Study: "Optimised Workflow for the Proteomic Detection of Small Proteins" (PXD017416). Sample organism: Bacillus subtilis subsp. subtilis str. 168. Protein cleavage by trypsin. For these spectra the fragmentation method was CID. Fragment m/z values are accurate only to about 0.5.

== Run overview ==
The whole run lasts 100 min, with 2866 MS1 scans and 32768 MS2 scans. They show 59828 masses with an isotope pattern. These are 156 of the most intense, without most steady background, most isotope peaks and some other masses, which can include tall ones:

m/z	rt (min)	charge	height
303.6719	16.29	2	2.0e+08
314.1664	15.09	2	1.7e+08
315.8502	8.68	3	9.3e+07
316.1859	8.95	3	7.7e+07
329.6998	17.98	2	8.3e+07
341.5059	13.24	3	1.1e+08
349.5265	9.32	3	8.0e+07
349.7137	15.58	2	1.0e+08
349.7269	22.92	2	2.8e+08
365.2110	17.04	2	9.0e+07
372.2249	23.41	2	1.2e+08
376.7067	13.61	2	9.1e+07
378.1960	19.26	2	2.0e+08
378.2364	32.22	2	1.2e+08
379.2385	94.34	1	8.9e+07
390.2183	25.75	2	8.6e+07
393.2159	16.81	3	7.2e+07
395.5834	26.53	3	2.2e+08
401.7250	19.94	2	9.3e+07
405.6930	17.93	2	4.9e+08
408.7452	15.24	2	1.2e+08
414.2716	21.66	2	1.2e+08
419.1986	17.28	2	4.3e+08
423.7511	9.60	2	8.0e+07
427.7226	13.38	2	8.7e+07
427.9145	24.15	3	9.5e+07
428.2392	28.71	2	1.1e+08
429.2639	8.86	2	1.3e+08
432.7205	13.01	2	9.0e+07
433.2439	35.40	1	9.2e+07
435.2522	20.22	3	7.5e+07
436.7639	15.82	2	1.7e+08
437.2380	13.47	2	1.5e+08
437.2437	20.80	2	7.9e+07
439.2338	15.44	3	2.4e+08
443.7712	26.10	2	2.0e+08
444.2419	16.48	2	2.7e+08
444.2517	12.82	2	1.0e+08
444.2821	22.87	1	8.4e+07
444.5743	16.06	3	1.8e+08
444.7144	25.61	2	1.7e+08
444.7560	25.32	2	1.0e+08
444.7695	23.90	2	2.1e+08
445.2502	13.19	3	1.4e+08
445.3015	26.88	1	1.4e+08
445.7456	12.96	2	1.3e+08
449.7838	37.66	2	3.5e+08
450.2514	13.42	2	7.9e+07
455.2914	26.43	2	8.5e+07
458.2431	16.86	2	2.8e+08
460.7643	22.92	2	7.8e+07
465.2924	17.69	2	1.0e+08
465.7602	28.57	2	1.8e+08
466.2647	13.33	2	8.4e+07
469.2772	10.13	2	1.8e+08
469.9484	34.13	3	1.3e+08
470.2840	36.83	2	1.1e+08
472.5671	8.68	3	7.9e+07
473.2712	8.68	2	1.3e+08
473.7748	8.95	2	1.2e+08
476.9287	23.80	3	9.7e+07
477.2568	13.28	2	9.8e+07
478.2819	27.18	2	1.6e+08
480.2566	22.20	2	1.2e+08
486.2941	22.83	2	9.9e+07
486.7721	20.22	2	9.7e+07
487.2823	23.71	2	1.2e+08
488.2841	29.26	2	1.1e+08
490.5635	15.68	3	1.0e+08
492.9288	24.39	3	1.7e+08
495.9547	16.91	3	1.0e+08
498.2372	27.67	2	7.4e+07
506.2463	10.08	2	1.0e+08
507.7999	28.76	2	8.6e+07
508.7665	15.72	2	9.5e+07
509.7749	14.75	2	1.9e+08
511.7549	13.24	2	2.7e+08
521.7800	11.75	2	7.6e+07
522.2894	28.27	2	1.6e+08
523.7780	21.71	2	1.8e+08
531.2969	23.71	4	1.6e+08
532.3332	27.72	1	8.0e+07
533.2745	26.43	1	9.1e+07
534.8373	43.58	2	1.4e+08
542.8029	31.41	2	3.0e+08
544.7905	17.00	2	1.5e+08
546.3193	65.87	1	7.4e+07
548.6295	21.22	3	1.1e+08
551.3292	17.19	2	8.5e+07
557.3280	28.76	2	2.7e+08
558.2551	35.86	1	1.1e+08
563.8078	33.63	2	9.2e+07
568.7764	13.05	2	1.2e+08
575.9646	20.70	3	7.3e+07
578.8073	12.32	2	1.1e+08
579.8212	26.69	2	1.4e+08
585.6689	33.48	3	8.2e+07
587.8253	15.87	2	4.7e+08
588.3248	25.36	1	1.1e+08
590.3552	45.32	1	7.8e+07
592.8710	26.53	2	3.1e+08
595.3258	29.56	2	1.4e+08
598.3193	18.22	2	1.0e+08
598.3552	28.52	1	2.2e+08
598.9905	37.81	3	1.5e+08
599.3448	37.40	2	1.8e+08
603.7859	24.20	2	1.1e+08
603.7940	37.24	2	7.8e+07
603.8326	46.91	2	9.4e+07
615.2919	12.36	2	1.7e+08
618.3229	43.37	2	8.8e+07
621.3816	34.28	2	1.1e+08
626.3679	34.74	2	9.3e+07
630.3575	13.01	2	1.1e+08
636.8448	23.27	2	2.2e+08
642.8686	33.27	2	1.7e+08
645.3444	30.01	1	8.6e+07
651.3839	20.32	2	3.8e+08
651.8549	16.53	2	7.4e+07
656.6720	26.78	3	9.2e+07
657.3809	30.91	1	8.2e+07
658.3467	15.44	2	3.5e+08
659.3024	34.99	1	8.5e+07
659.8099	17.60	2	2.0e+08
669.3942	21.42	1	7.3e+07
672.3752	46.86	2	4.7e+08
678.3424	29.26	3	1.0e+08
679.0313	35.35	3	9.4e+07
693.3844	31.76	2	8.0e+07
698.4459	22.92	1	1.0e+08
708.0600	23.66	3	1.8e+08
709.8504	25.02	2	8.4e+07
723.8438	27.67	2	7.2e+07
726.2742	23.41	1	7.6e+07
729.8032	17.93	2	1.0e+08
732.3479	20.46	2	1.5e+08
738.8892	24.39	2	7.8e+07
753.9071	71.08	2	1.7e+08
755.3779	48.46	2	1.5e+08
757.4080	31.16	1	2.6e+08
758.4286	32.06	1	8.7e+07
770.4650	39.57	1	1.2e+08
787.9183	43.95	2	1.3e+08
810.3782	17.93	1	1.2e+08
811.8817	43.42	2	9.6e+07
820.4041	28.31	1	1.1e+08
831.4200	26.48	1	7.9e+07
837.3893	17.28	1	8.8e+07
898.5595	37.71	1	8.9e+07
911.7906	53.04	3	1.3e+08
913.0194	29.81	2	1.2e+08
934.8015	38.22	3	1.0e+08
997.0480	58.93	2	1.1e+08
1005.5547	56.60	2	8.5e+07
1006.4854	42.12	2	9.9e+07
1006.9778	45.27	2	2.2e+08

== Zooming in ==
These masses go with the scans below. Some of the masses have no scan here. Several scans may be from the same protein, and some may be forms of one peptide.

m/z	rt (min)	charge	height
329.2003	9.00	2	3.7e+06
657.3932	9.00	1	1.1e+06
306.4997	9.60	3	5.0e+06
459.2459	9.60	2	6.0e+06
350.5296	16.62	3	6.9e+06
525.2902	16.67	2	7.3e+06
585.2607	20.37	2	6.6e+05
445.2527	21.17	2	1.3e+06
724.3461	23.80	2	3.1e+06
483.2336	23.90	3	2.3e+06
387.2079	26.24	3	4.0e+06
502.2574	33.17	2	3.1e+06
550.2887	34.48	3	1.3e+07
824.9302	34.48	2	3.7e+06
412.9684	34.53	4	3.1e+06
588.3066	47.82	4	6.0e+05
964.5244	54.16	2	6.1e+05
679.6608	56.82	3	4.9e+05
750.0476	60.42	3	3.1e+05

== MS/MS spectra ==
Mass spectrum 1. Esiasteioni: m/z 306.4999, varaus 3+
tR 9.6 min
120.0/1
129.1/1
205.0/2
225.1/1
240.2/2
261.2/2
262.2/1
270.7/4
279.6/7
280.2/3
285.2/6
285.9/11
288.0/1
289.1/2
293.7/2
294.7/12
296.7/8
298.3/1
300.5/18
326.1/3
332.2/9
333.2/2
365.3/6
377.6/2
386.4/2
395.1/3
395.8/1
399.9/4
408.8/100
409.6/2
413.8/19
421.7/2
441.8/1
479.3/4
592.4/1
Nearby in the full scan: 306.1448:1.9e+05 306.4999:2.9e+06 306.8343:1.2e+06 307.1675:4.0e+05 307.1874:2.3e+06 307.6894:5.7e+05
Hits: {"TSHLFANK": "99%"}
Interpreted peaks:
120.0/1 = none
129.1/1 = none
205.0/2 = none
225.1/1 = none
240.2/2 = none
261.2/2 = none
262.2/1 = none
270.7/4 = none
279.6/7 = none
280.2/3 = none
285.2/6 = none
285.9/11 = none
288.0/1 = none
289.1/2 = none
293.7/2 = b5^2
294.7/12 = none
296.7/8 = y5^2
298.3/1 = none
300.5/18 = precursor-18^3
326.1/3 = b3
332.2/9 = y3
333.2/2 = none
365.3/6 = y6^2
377.6/2 = none
386.4/2 = none
395.1/3 = none
395.8/1 = none
399.9/4 = y7-18^2
408.8/100 = y7^2
409.6/2 = none
413.8/19 = none
421.7/2 = none
441.8/1 = none
479.3/4 = y4
592.4/1 = none

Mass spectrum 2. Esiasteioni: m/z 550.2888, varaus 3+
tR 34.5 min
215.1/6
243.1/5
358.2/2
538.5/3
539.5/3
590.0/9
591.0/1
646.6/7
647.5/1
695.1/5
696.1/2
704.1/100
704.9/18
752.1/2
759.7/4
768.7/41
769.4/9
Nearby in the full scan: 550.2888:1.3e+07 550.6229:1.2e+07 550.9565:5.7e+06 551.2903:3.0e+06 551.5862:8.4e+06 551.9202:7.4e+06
Hits: {"IEDLTYLHRMVMK": "99%"}
Interpreted peaks:
215.1/6 = a2
243.1/5 = b2
358.2/2 = b3
538.5/3 = none
539.5/3 = y8^2
590.0/9 = y9^2
591.0/1 = none
646.6/7 = y10^2
647.5/1 = none
695.1/5 = none
696.1/2 = none
704.1/100 = y11^2
704.9/18 = none
752.1/2 = b12^2
759.7/4 = none
768.7/41 = y12^2
769.4/9 = none

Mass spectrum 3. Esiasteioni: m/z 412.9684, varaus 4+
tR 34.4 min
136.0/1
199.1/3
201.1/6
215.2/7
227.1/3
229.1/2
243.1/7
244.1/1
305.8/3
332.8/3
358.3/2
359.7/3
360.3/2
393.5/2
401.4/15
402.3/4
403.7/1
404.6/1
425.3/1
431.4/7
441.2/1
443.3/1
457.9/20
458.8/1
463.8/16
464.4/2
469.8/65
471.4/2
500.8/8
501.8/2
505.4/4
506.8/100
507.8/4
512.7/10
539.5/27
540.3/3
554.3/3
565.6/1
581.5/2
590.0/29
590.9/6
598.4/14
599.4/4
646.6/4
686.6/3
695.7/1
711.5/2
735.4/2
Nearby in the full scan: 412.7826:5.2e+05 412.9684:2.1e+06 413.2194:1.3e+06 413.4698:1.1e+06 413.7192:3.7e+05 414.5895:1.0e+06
The same neutral mass as scan 2, at another charge and at about the same time. Recurring here: scan 2's b2, b3, y8^2, y9^2 and y10^2.
Hits: {"IEDLTYLHRMVMK": "99%"}
Interpreted peaks:
136.0/1 = none
199.1/3 = none
201.1/6 = none
215.2/7 = a2
227.1/3 = none
229.1/2 = none
243.1/7 = b2
244.1/1 = none
305.8/3 = none
332.8/3 = y5^2
358.3/2 = b3
359.7/3 = none
360.3/2 = none
393.5/2 = none
401.4/15 = y6^2
402.3/4 = none
403.7/1 = none
404.6/1 = none
425.3/1 = none
431.4/7 = none
441.2/1 = none
443.3/1 = none
457.9/20 = y7^2
458.8/1 = none
463.8/16 = y11-18^3
464.4/2 = none
469.8/65 = y11^3
471.4/2 = b4
500.8/8 = none
501.8/2 = none
505.4/4 = none
506.8/100 = y12-18^3
507.8/4 = none
512.7/10 = y12^3
539.5/27 = y8^2
540.3/3 = none
554.3/3 = b5-18
565.6/1 = none
581.5/2 = none
590.0/29 = y9^2
590.9/6 = none
598.4/14 = none
599.4/4 = none
646.6/4 = y10^2
686.6/3 = b11^2
695.7/1 = none
711.5/2 = none
735.4/2 = none

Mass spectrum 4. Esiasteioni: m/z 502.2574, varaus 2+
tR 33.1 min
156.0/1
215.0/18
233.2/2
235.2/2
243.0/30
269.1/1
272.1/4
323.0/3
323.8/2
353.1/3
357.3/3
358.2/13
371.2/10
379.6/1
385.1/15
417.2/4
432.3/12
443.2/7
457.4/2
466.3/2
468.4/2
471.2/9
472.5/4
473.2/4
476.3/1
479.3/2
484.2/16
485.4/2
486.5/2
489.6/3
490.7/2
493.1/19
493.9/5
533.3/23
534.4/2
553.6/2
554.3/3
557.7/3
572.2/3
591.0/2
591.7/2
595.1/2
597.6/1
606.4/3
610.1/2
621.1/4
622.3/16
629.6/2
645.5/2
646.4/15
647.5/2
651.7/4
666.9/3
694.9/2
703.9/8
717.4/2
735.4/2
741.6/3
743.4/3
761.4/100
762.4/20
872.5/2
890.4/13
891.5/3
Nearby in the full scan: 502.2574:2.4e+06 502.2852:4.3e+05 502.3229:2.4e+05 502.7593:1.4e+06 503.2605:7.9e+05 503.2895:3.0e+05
Against scan 3, this peptide measures about 645.34 Da lighter. Recurring here: that scan's b2, b3 and b4.
Hits: {"IEDLTYLH": "99%"}
Interpreted peaks:
156.0/1 = none
215.0/18 = a2
233.2/2 = none
235.2/2 = none
243.0/30 = b2
269.1/1 = y2
272.1/4 = none
323.0/3 = none
323.8/2 = none
353.1/3 = none
357.3/3 = none
358.2/13 = b3
371.2/10 = none
379.6/1 = none
385.1/15 = none
417.2/4 = none
432.3/12 = y3
443.2/7 = a4
457.4/2 = none
466.3/2 = none
468.4/2 = none
471.2/9 = b4
472.5/4 = none
473.2/4 = none
476.3/1 = none
479.3/2 = none
484.2/16 = none
485.4/2 = none
486.5/2 = none
489.6/3 = none
490.7/2 = none
493.1/19 = precursor-18^2
493.9/5 = none
533.3/23 = y4
534.4/2 = y4+i
553.6/2 = none
554.3/3 = b5-18
557.7/3 = none
572.2/3 = b5
591.0/2 = none
591.7/2 = none
595.1/2 = none
597.6/1 = none
606.4/3 = none
610.1/2 = none
621.1/4 = none
622.3/16 = none
629.6/2 = none
645.5/2 = none
646.4/15 = y5
647.5/2 = y5+i
651.7/4 = none
666.9/3 = none
694.9/2 = none
703.9/8 = none
717.4/2 = none
735.4/2 = b6
741.6/3 = none
743.4/3 = y6-18
761.4/100 = y6
762.4/20 = y6+i
872.5/2 = y7-18
890.4/13 = y7
891.5/3 = y7+i

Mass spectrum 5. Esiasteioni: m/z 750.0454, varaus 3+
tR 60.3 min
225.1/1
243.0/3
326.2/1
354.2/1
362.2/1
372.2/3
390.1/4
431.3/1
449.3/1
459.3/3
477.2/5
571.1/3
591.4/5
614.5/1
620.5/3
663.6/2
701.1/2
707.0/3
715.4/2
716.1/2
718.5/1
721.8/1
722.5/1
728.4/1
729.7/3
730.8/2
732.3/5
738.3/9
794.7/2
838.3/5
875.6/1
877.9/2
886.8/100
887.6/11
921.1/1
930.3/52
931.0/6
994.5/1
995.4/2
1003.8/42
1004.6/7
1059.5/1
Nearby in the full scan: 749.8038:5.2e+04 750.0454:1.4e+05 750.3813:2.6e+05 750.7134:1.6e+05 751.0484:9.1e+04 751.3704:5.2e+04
Hits: {"[Delta:H(2)C(2)]-ESFSPSEMQAIAQELASLRK": "40%"}
Interpreted peaks:
225.1/1 = none
243.0/3 = b2
326.2/1 = none
354.2/1 = none
362.2/1 = none
372.2/3 = b3-18
390.1/4 = b3
431.3/1 = none
449.3/1 = none
459.3/3 = b4-18
477.2/5 = b4
571.1/3 = none
591.4/5 = none
614.5/1 = none
620.5/3 = y17^3
663.6/2 = none
701.1/2 = none
707.0/3 = none
715.4/2 = none
716.1/2 = none
718.5/1 = none
721.8/1 = none
722.5/1 = none
728.4/1 = none
729.7/3 = y13^2
730.8/2 = none
732.3/5 = none
738.3/9 = none
794.7/2 = none
838.3/5 = none
875.6/1 = none
877.9/2 = none
886.8/100 = y16^2
887.6/11 = none
921.1/1 = none
930.3/52 = y17^2
931.0/6 = none
994.5/1 = none
995.4/2 = none
1003.8/42 = y18^2
1004.6/7 = none
1059.5/1 = none

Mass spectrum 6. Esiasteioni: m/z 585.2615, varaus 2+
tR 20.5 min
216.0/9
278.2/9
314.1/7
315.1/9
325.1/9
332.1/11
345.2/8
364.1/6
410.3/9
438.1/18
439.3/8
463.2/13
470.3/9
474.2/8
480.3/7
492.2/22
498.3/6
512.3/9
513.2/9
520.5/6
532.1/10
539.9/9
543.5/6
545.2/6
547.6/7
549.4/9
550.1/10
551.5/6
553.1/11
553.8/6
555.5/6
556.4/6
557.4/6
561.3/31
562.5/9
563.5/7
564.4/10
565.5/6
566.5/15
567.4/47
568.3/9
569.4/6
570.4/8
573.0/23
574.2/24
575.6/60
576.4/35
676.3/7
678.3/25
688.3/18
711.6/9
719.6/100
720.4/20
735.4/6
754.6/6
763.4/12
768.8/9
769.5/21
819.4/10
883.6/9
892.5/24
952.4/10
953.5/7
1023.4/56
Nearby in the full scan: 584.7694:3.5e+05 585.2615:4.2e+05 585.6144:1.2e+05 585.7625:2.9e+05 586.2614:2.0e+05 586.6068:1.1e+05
Hits: {"KESFSPSEMQ": "99%"}
Interpreted peaks:
216.0/9 = none
278.2/9 = y2
314.1/7 = none
315.1/9 = none
325.1/9 = none
332.1/11 = none
345.2/8 = b3
364.1/6 = none
410.3/9 = none
438.1/18 = none
439.3/8 = none
463.2/13 = none
470.3/9 = none
474.2/8 = b4-18
480.3/7 = none
492.2/22 = b4
498.3/6 = none
512.3/9 = none
513.2/9 = none
520.5/6 = none
532.1/10 = none
539.9/9 = none
543.5/6 = none
545.2/6 = none
547.6/7 = none
549.4/9 = none
550.1/10 = none
551.5/6 = none
553.1/11 = none
553.8/6 = none
555.5/6 = none
556.4/6 = none
557.4/6 = none
561.3/31 = b5-18
562.5/9 = b5-18+i
563.5/7 = none
564.4/10 = none
565.5/6 = none
566.5/15 = none
567.4/47 = none
568.3/9 = none
569.4/6 = none
570.4/8 = none
573.0/23 = none
574.2/24 = y5-17
575.6/60 = none
576.4/35 = none
676.3/7 = b6
678.3/25 = y6
688.3/18 = none
711.6/9 = none
719.6/100 = none
720.4/20 = none
735.4/6 = a7
754.6/6 = none
763.4/12 = b7
768.8/9 = none
769.5/21 = none
819.4/10 = none
883.6/9 = none
892.5/24 = b8
952.4/10 = none
953.5/7 = none
1023.4/56 = b9

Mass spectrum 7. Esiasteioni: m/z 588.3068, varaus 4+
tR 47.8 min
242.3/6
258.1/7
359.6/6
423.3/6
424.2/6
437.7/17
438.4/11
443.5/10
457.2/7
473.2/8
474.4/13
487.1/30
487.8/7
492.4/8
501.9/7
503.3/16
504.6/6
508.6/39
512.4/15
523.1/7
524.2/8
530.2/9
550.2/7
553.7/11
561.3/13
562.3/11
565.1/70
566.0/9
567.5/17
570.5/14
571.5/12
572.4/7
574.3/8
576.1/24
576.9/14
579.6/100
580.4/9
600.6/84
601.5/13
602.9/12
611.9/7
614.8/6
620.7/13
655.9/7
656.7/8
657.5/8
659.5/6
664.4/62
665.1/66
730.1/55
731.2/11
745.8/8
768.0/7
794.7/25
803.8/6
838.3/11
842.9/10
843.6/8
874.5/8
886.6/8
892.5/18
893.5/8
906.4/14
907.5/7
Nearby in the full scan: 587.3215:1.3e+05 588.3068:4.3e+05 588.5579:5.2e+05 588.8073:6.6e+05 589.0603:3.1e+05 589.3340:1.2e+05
Hits: {"KESFSPSEMQAIAQELASLRK": "99%"}
Interpreted peaks:
242.3/6 = none
258.1/7 = b2
359.6/6 = none
423.3/6 = none
424.2/6 = none
437.7/17 = none
438.4/11 = none
443.5/10 = y12^3
457.2/7 = none
473.2/8 = none
474.4/13 = none
487.1/30 = y13^3
487.8/7 = none
492.4/8 = b4
501.9/7 = none
503.3/16 = y4
504.6/6 = none
508.6/39 = y9^2
512.4/15 = b9^2
523.1/7 = none
524.2/8 = none
530.2/9 = y14^3
550.2/7 = none
553.7/11 = none
561.3/13 = b5-18
562.3/11 = none
565.1/70 = y10^2
566.0/9 = none
567.5/17 = b10-18^2
570.5/14 = none
571.5/12 = none
572.4/7 = none
574.3/8 = y5
576.1/24 = none
576.9/14 = none
579.6/100 = b5
580.4/9 = b5+i
600.6/84 = y11^2
601.5/13 = none
602.9/12 = b11-18^2
611.9/7 = b11^2
614.8/6 = none
620.7/13 = y17^3
655.9/7 = none
656.7/8 = none
657.5/8 = none
659.5/6 = none
664.4/62 = y12^2
665.1/66 = none
730.1/55 = y13^2
731.2/11 = none
745.8/8 = none
768.0/7 = b14^2
794.7/25 = y14^2
803.8/6 = none
838.3/11 = y15^2
842.9/10 = none
843.6/8 = none
874.5/8 = b8-18
886.6/8 = y16^2
892.5/18 = b8
893.5/8 = b8+i
906.4/14 = none
907.5/7 = none

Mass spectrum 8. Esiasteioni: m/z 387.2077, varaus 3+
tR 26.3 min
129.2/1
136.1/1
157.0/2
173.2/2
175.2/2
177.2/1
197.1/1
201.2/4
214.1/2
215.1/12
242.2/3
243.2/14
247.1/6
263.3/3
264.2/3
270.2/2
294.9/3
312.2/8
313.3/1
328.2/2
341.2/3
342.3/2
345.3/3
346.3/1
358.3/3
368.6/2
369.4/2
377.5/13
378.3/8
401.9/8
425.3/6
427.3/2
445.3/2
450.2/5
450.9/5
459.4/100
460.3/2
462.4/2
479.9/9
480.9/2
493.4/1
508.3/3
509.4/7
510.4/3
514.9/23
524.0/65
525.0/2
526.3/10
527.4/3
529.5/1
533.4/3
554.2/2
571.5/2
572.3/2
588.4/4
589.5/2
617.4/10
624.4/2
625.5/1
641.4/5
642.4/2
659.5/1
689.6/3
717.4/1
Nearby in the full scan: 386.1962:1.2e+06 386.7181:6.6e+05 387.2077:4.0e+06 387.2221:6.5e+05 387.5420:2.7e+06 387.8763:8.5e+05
Relative to scan 4, this peptide measures about 156.10 Da heavier. Recurring here: that scan's b2, b3 and b5. Shifted by that mass: scan 4's y2 to 425.3 (y3 here), y3 to 588.4 (y4 here), y4 to 689.6 (y5 here).
Hits: {"IEDLTYLHR": "99%"}
Interpreted peaks:
129.2/1 = none
136.1/1 = none
157.0/2 = none
173.2/2 = none
175.2/2 = none
177.2/1 = none
197.1/1 = none
201.2/4 = none
214.1/2 = none
215.1/12 = a2
242.2/3 = none
243.2/14 = b2
247.1/6 = none
263.3/3 = none
264.2/3 = none
270.2/2 = none
294.9/3 = y4^2
312.2/8 = y2
313.3/1 = none
328.2/2 = none
341.2/3 = none
342.3/2 = none
345.3/3 = y5^2
346.3/1 = none
358.3/3 = b3
368.6/2 = none
369.4/2 = none
377.5/13 = none
378.3/8 = none
401.9/8 = y6^2
425.3/6 = y3
427.3/2 = none
445.3/2 = none
450.2/5 = none
450.9/5 = none
459.4/100 = y7^2
460.3/2 = none
462.4/2 = none
479.9/9 = none
480.9/2 = none
493.4/1 = none
508.3/3 = none
509.4/7 = none
510.4/3 = none
514.9/23 = y8-18^2
524.0/65 = y8^2
525.0/2 = none
526.3/10 = none
527.4/3 = none
529.5/1 = none
533.4/3 = none
554.2/2 = none
571.5/2 = none
572.3/2 = b5
588.4/4 = y4
589.5/2 = y4+i
617.4/10 = none
624.4/2 = none
625.5/1 = none
641.4/5 = none
642.4/2 = none
659.5/1 = none
689.6/3 = y5
717.4/1 = none

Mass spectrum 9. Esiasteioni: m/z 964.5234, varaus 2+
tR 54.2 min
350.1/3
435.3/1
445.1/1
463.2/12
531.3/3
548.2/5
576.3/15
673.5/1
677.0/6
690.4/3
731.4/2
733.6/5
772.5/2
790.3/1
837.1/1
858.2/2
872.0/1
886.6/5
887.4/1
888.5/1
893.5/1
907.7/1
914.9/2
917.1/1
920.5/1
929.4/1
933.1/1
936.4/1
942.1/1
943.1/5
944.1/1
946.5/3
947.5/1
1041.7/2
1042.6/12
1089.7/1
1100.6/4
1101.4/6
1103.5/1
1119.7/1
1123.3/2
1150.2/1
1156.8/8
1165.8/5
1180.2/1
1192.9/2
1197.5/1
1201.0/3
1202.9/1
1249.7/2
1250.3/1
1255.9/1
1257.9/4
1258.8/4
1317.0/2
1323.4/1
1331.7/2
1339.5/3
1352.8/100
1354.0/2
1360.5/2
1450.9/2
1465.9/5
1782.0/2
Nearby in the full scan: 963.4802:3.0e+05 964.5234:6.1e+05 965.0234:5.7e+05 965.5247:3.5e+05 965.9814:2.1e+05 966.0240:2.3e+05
Hits: {"GYEIIPVNPTIDEALGVK": "99%"}
Interpreted peaks:
350.1/3 = b3
435.3/1 = none
445.1/1 = none
463.2/12 = b4
531.3/3 = none
548.2/5 = a5
576.3/15 = b5
673.5/1 = none
677.0/6 = y13^2
690.4/3 = none
731.4/2 = y7
733.6/5 = y14^2
772.5/2 = b7
790.3/1 = none
837.1/1 = none
858.2/2 = none
872.0/1 = none
886.6/5 = b8
887.4/1 = b8+i
888.5/1 = none
893.5/1 = none
907.7/1 = none
914.9/2 = none
917.1/1 = none
920.5/1 = none
929.4/1 = none
933.1/1 = none
936.4/1 = none
942.1/1 = none
943.1/5 = none
944.1/1 = none
946.5/3 = none
947.5/1 = none
1041.7/2 = none
1042.6/12 = y10
1089.7/1 = none
1100.6/4 = none
1101.4/6 = none
1103.5/1 = none
1119.7/1 = none
1123.3/2 = none
1150.2/1 = none
1156.8/8 = y11
1165.8/5 = none
1180.2/1 = none
1192.9/2 = none
1197.5/1 = none
1201.0/3 = none
1202.9/1 = none
1249.7/2 = none
1250.3/1 = none
1255.9/1 = none
1257.9/4 = none
1258.8/4 = none
1317.0/2 = none
1323.4/1 = none
1331.7/2 = none
1339.5/3 = none
1352.8/100 = y13
1354.0/2 = y13+i
1360.5/2 = none
1450.9/2 = none
1465.9/5 = y14
1782.0/2 = none

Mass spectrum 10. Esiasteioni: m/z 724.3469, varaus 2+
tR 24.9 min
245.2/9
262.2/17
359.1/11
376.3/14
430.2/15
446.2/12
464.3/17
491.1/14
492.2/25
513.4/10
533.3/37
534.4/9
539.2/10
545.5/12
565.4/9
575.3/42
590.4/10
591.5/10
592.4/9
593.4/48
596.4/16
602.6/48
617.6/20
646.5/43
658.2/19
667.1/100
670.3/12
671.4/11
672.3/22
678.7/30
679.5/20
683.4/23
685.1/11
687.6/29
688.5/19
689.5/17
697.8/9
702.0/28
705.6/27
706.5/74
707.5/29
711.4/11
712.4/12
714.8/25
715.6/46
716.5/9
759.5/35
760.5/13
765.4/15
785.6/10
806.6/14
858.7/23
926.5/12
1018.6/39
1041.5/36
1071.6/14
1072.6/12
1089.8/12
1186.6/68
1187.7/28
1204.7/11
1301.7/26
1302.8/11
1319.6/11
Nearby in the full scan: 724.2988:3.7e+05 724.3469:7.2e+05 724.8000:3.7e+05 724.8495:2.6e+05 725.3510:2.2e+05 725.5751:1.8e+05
Hits: {"DENAC[Carbamidomethyl]VIIRDDK": "99%"}
Interpreted peaks:
245.2/9 = b2
262.2/17 = y2
359.1/11 = b3
376.3/14 = none
430.2/15 = b4
446.2/12 = none
464.3/17 = none
491.1/14 = none
492.2/25 = none
513.4/10 = none
533.3/37 = y4
534.4/9 = y4+i
539.2/10 = none
545.5/12 = y9^2
565.4/9 = none
575.3/42 = none
590.4/10 = b5
591.5/10 = none
592.4/9 = none
593.4/48 = none
596.4/16 = none
602.6/48 = y10^2
617.6/20 = none
646.5/43 = y5
658.2/19 = none
667.1/100 = y11^2
670.3/12 = none
671.4/11 = none
672.3/22 = b6-17
678.7/30 = none
679.5/20 = none
683.4/23 = none
685.1/11 = none
687.6/29 = none
688.5/19 = none
689.5/17 = none
697.8/9 = none
702.0/28 = none
705.6/27 = none
706.5/74 = none
707.5/29 = none
711.4/11 = none
712.4/12 = none
714.8/25 = none
715.6/46 = precursor-18^2
716.5/9 = none
759.5/35 = y6
760.5/13 = y6+i
765.4/15 = none
785.6/10 = none
806.6/14 = none
858.7/23 = y7
926.5/12 = none
1018.6/39 = y8
1041.5/36 = none
1071.6/14 = b9
1072.6/12 = none
1089.8/12 = y9
1186.6/68 = b10
1187.7/28 = b10+i
1204.7/11 = none
1301.7/26 = b11
1302.8/11 = b11+i
1319.6/11 = none

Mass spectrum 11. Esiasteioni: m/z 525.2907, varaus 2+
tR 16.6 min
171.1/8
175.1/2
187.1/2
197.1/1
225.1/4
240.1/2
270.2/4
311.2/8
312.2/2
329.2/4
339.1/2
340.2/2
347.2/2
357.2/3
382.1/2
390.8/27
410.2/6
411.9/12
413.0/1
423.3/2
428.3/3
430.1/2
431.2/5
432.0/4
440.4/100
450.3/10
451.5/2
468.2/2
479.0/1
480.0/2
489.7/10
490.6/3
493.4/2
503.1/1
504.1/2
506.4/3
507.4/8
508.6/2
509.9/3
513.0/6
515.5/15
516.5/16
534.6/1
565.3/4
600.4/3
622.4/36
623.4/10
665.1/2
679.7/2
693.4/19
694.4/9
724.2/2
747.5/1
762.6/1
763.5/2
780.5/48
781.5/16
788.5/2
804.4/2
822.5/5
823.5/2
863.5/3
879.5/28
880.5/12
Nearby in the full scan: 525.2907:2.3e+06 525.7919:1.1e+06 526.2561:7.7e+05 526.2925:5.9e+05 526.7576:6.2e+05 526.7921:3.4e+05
Hits: {"AVVSAGDFKR": "99%"}
Interpreted peaks:
171.1/8 = b2
175.1/2 = none
187.1/2 = none
197.1/1 = none
225.1/4 = none
240.1/2 = none
270.2/4 = b3
311.2/8 = none
312.2/2 = none
329.2/4 = a4
339.1/2 = none
340.2/2 = none
347.2/2 = y6^2
357.2/3 = b4
382.1/2 = none
390.8/27 = y7^2
410.2/6 = b5-18
411.9/12 = none
413.0/1 = none
423.3/2 = none
428.3/3 = b5
430.1/2 = none
431.2/5 = none
432.0/4 = none
440.4/100 = y8^2
450.3/10 = y3
451.5/2 = y3+i
468.2/2 = none
479.0/1 = none
480.0/2 = none
489.7/10 = y9^2
490.6/3 = none
493.4/2 = none
503.1/1 = none
504.1/2 = none
506.4/3 = none
507.4/8 = none
508.6/2 = none
509.9/3 = none
513.0/6 = none
515.5/15 = none
516.5/16 = precursor-18^2
534.6/1 = none
565.3/4 = y4
600.4/3 = b7
622.4/36 = y5
623.4/10 = y5+i
665.1/2 = none
679.7/2 = none
693.4/19 = y6
694.4/9 = y6+i
724.2/2 = none
747.5/1 = none
762.6/1 = none
763.5/2 = none
780.5/48 = y7
781.5/16 = y7+i
788.5/2 = none
804.4/2 = none
822.5/5 = none
823.5/2 = none
863.5/3 = none
879.5/28 = y8
880.5/12 = y8+i

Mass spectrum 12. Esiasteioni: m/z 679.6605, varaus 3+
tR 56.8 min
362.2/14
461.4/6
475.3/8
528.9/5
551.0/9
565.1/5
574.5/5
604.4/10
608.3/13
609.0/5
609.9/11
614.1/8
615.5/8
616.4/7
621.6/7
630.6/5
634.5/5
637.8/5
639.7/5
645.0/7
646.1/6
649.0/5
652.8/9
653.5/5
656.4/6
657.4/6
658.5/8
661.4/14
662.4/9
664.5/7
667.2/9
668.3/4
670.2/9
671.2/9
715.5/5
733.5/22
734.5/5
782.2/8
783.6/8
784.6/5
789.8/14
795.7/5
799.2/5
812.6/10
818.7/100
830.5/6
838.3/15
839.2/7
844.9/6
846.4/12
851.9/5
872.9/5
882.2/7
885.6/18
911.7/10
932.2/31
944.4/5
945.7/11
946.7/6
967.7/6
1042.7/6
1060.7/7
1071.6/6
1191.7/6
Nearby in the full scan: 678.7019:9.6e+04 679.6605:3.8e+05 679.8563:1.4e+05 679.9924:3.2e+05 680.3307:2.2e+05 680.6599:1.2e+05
Hits: {"SSPNTETLTQ[Deamidated]MIEEISQK": "90%"}
Interpreted peaks:
362.2/14 = y3
461.4/6 = none
475.3/8 = y4
528.9/5 = none
551.0/9 = none
565.1/5 = none
574.5/5 = none
604.4/10 = y5
608.3/13 = none
609.0/5 = none
609.9/11 = none
614.1/8 = none
615.5/8 = none
616.4/7 = none
621.6/7 = none
630.6/5 = none
634.5/5 = none
637.8/5 = none
639.7/5 = none
645.0/7 = none
646.1/6 = none
649.0/5 = none
652.8/9 = b12^2
653.5/5 = none
656.4/6 = none
657.4/6 = none
658.5/8 = none
661.4/14 = none
662.4/9 = none
664.5/7 = none
667.2/9 = none
668.3/4 = none
670.2/9 = none
671.2/9 = none
715.5/5 = none
733.5/22 = y6
734.5/5 = y6+i
782.2/8 = none
783.6/8 = none
784.6/5 = none
789.8/14 = none
795.7/5 = none
799.2/5 = none
812.6/10 = none
818.7/100 = none
830.5/6 = b8
838.3/15 = b15^2
839.2/7 = none
844.9/6 = none
846.4/12 = y7
851.9/5 = none
872.9/5 = none
882.2/7 = none
885.6/18 = none
911.7/10 = none
932.2/31 = y16^2
944.4/5 = none
945.7/11 = none
946.7/6 = none
967.7/6 = none
1042.7/6 = none
1060.7/7 = none
1071.6/6 = none
1191.7/6 = b11

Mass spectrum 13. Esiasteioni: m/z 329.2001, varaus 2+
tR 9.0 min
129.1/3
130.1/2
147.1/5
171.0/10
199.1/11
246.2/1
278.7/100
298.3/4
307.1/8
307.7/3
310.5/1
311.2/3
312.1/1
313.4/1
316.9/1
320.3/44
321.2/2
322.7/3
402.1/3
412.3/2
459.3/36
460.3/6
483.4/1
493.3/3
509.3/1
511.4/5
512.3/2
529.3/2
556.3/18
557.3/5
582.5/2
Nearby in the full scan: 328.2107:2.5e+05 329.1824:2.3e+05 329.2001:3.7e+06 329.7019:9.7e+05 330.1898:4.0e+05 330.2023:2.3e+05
Hits: {"TPGGVVK": "99%"}
Interpreted peaks:
129.1/3 = y1-18
130.1/2 = none
147.1/5 = y1
171.0/10 = a2
199.1/11 = b2
246.2/1 = y2
278.7/100 = y6^2
298.3/4 = none
307.1/8 = none
307.7/3 = none
310.5/1 = none
311.2/3 = none
312.1/1 = none
313.4/1 = none
316.9/1 = none
320.3/44 = precursor-18^2
321.2/2 = none
322.7/3 = none
402.1/3 = none
412.3/2 = none
459.3/36 = y5
460.3/6 = y5+i
483.4/1 = none
493.3/3 = b6-18
509.3/1 = none
511.4/5 = b6
512.3/2 = b6+i
529.3/2 = none
556.3/18 = y6
557.3/5 = y6+i
582.5/2 = none

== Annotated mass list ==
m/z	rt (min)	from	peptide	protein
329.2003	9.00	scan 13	TPGGVVK	rplN
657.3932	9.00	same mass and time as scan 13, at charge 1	TPGGVVK	rplN
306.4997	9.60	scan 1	TSHLFANK	rpmI
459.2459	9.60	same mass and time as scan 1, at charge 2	TSHLFANK	rpmI
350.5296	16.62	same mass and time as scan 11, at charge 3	AVVSAGDFKR	rpmI
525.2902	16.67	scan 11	AVVSAGDFKR	rpmI
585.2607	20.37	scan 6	KESFSPSEMQ	yfkK
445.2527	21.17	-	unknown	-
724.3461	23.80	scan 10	DENAC[Carbamidomethyl]VIIRDDK	rplN
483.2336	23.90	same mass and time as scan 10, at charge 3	DENAC[Carbamidomethyl]VIIRDDK	rplN
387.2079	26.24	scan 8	IEDLTYLHR	yfkK
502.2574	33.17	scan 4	IEDLTYLH	yfkK
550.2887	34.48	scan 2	IEDLTYLHRMVMK	yfkK
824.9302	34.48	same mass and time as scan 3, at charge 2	IEDLTYLHRMVMK	yfkK
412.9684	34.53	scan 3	IEDLTYLHRMVMK	yfkK
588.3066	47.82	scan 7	KESFSPSEMQAIAQELASLRK	yfkK
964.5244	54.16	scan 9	GYEIIPVNPTIDEALGVK	yneT
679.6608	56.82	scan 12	SSPNTETLTQ[Deamidated]MIEEISQK	yfkK
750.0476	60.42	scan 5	[Delta:H(2)C(2)]-ESFSPSEMQAIAQELASLRK (only a guess)	yfkK, if the peptide is right

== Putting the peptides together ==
- Scans 1 and 11: 2 peptides of Large ribosomal subunit protein bL35 (rpmI, P55874). These scans cover residues 29-36 and 48-57 of its 66 residues.
- Scans 2, 3, 4, 6, 7, 8 and 12: 6 peptides of UPF0435 protein YfkK (yfkK, O35019). These scans cover residues 2-19 and 38-71 of its 71 residues. Scan 5 may belong here too.
- Scans 10 and 13: 2 peptides of Large ribosomal subunit protein uL14 (rplN, P12875). These scans cover residues 47-53 and 80-91 of its 122 residues.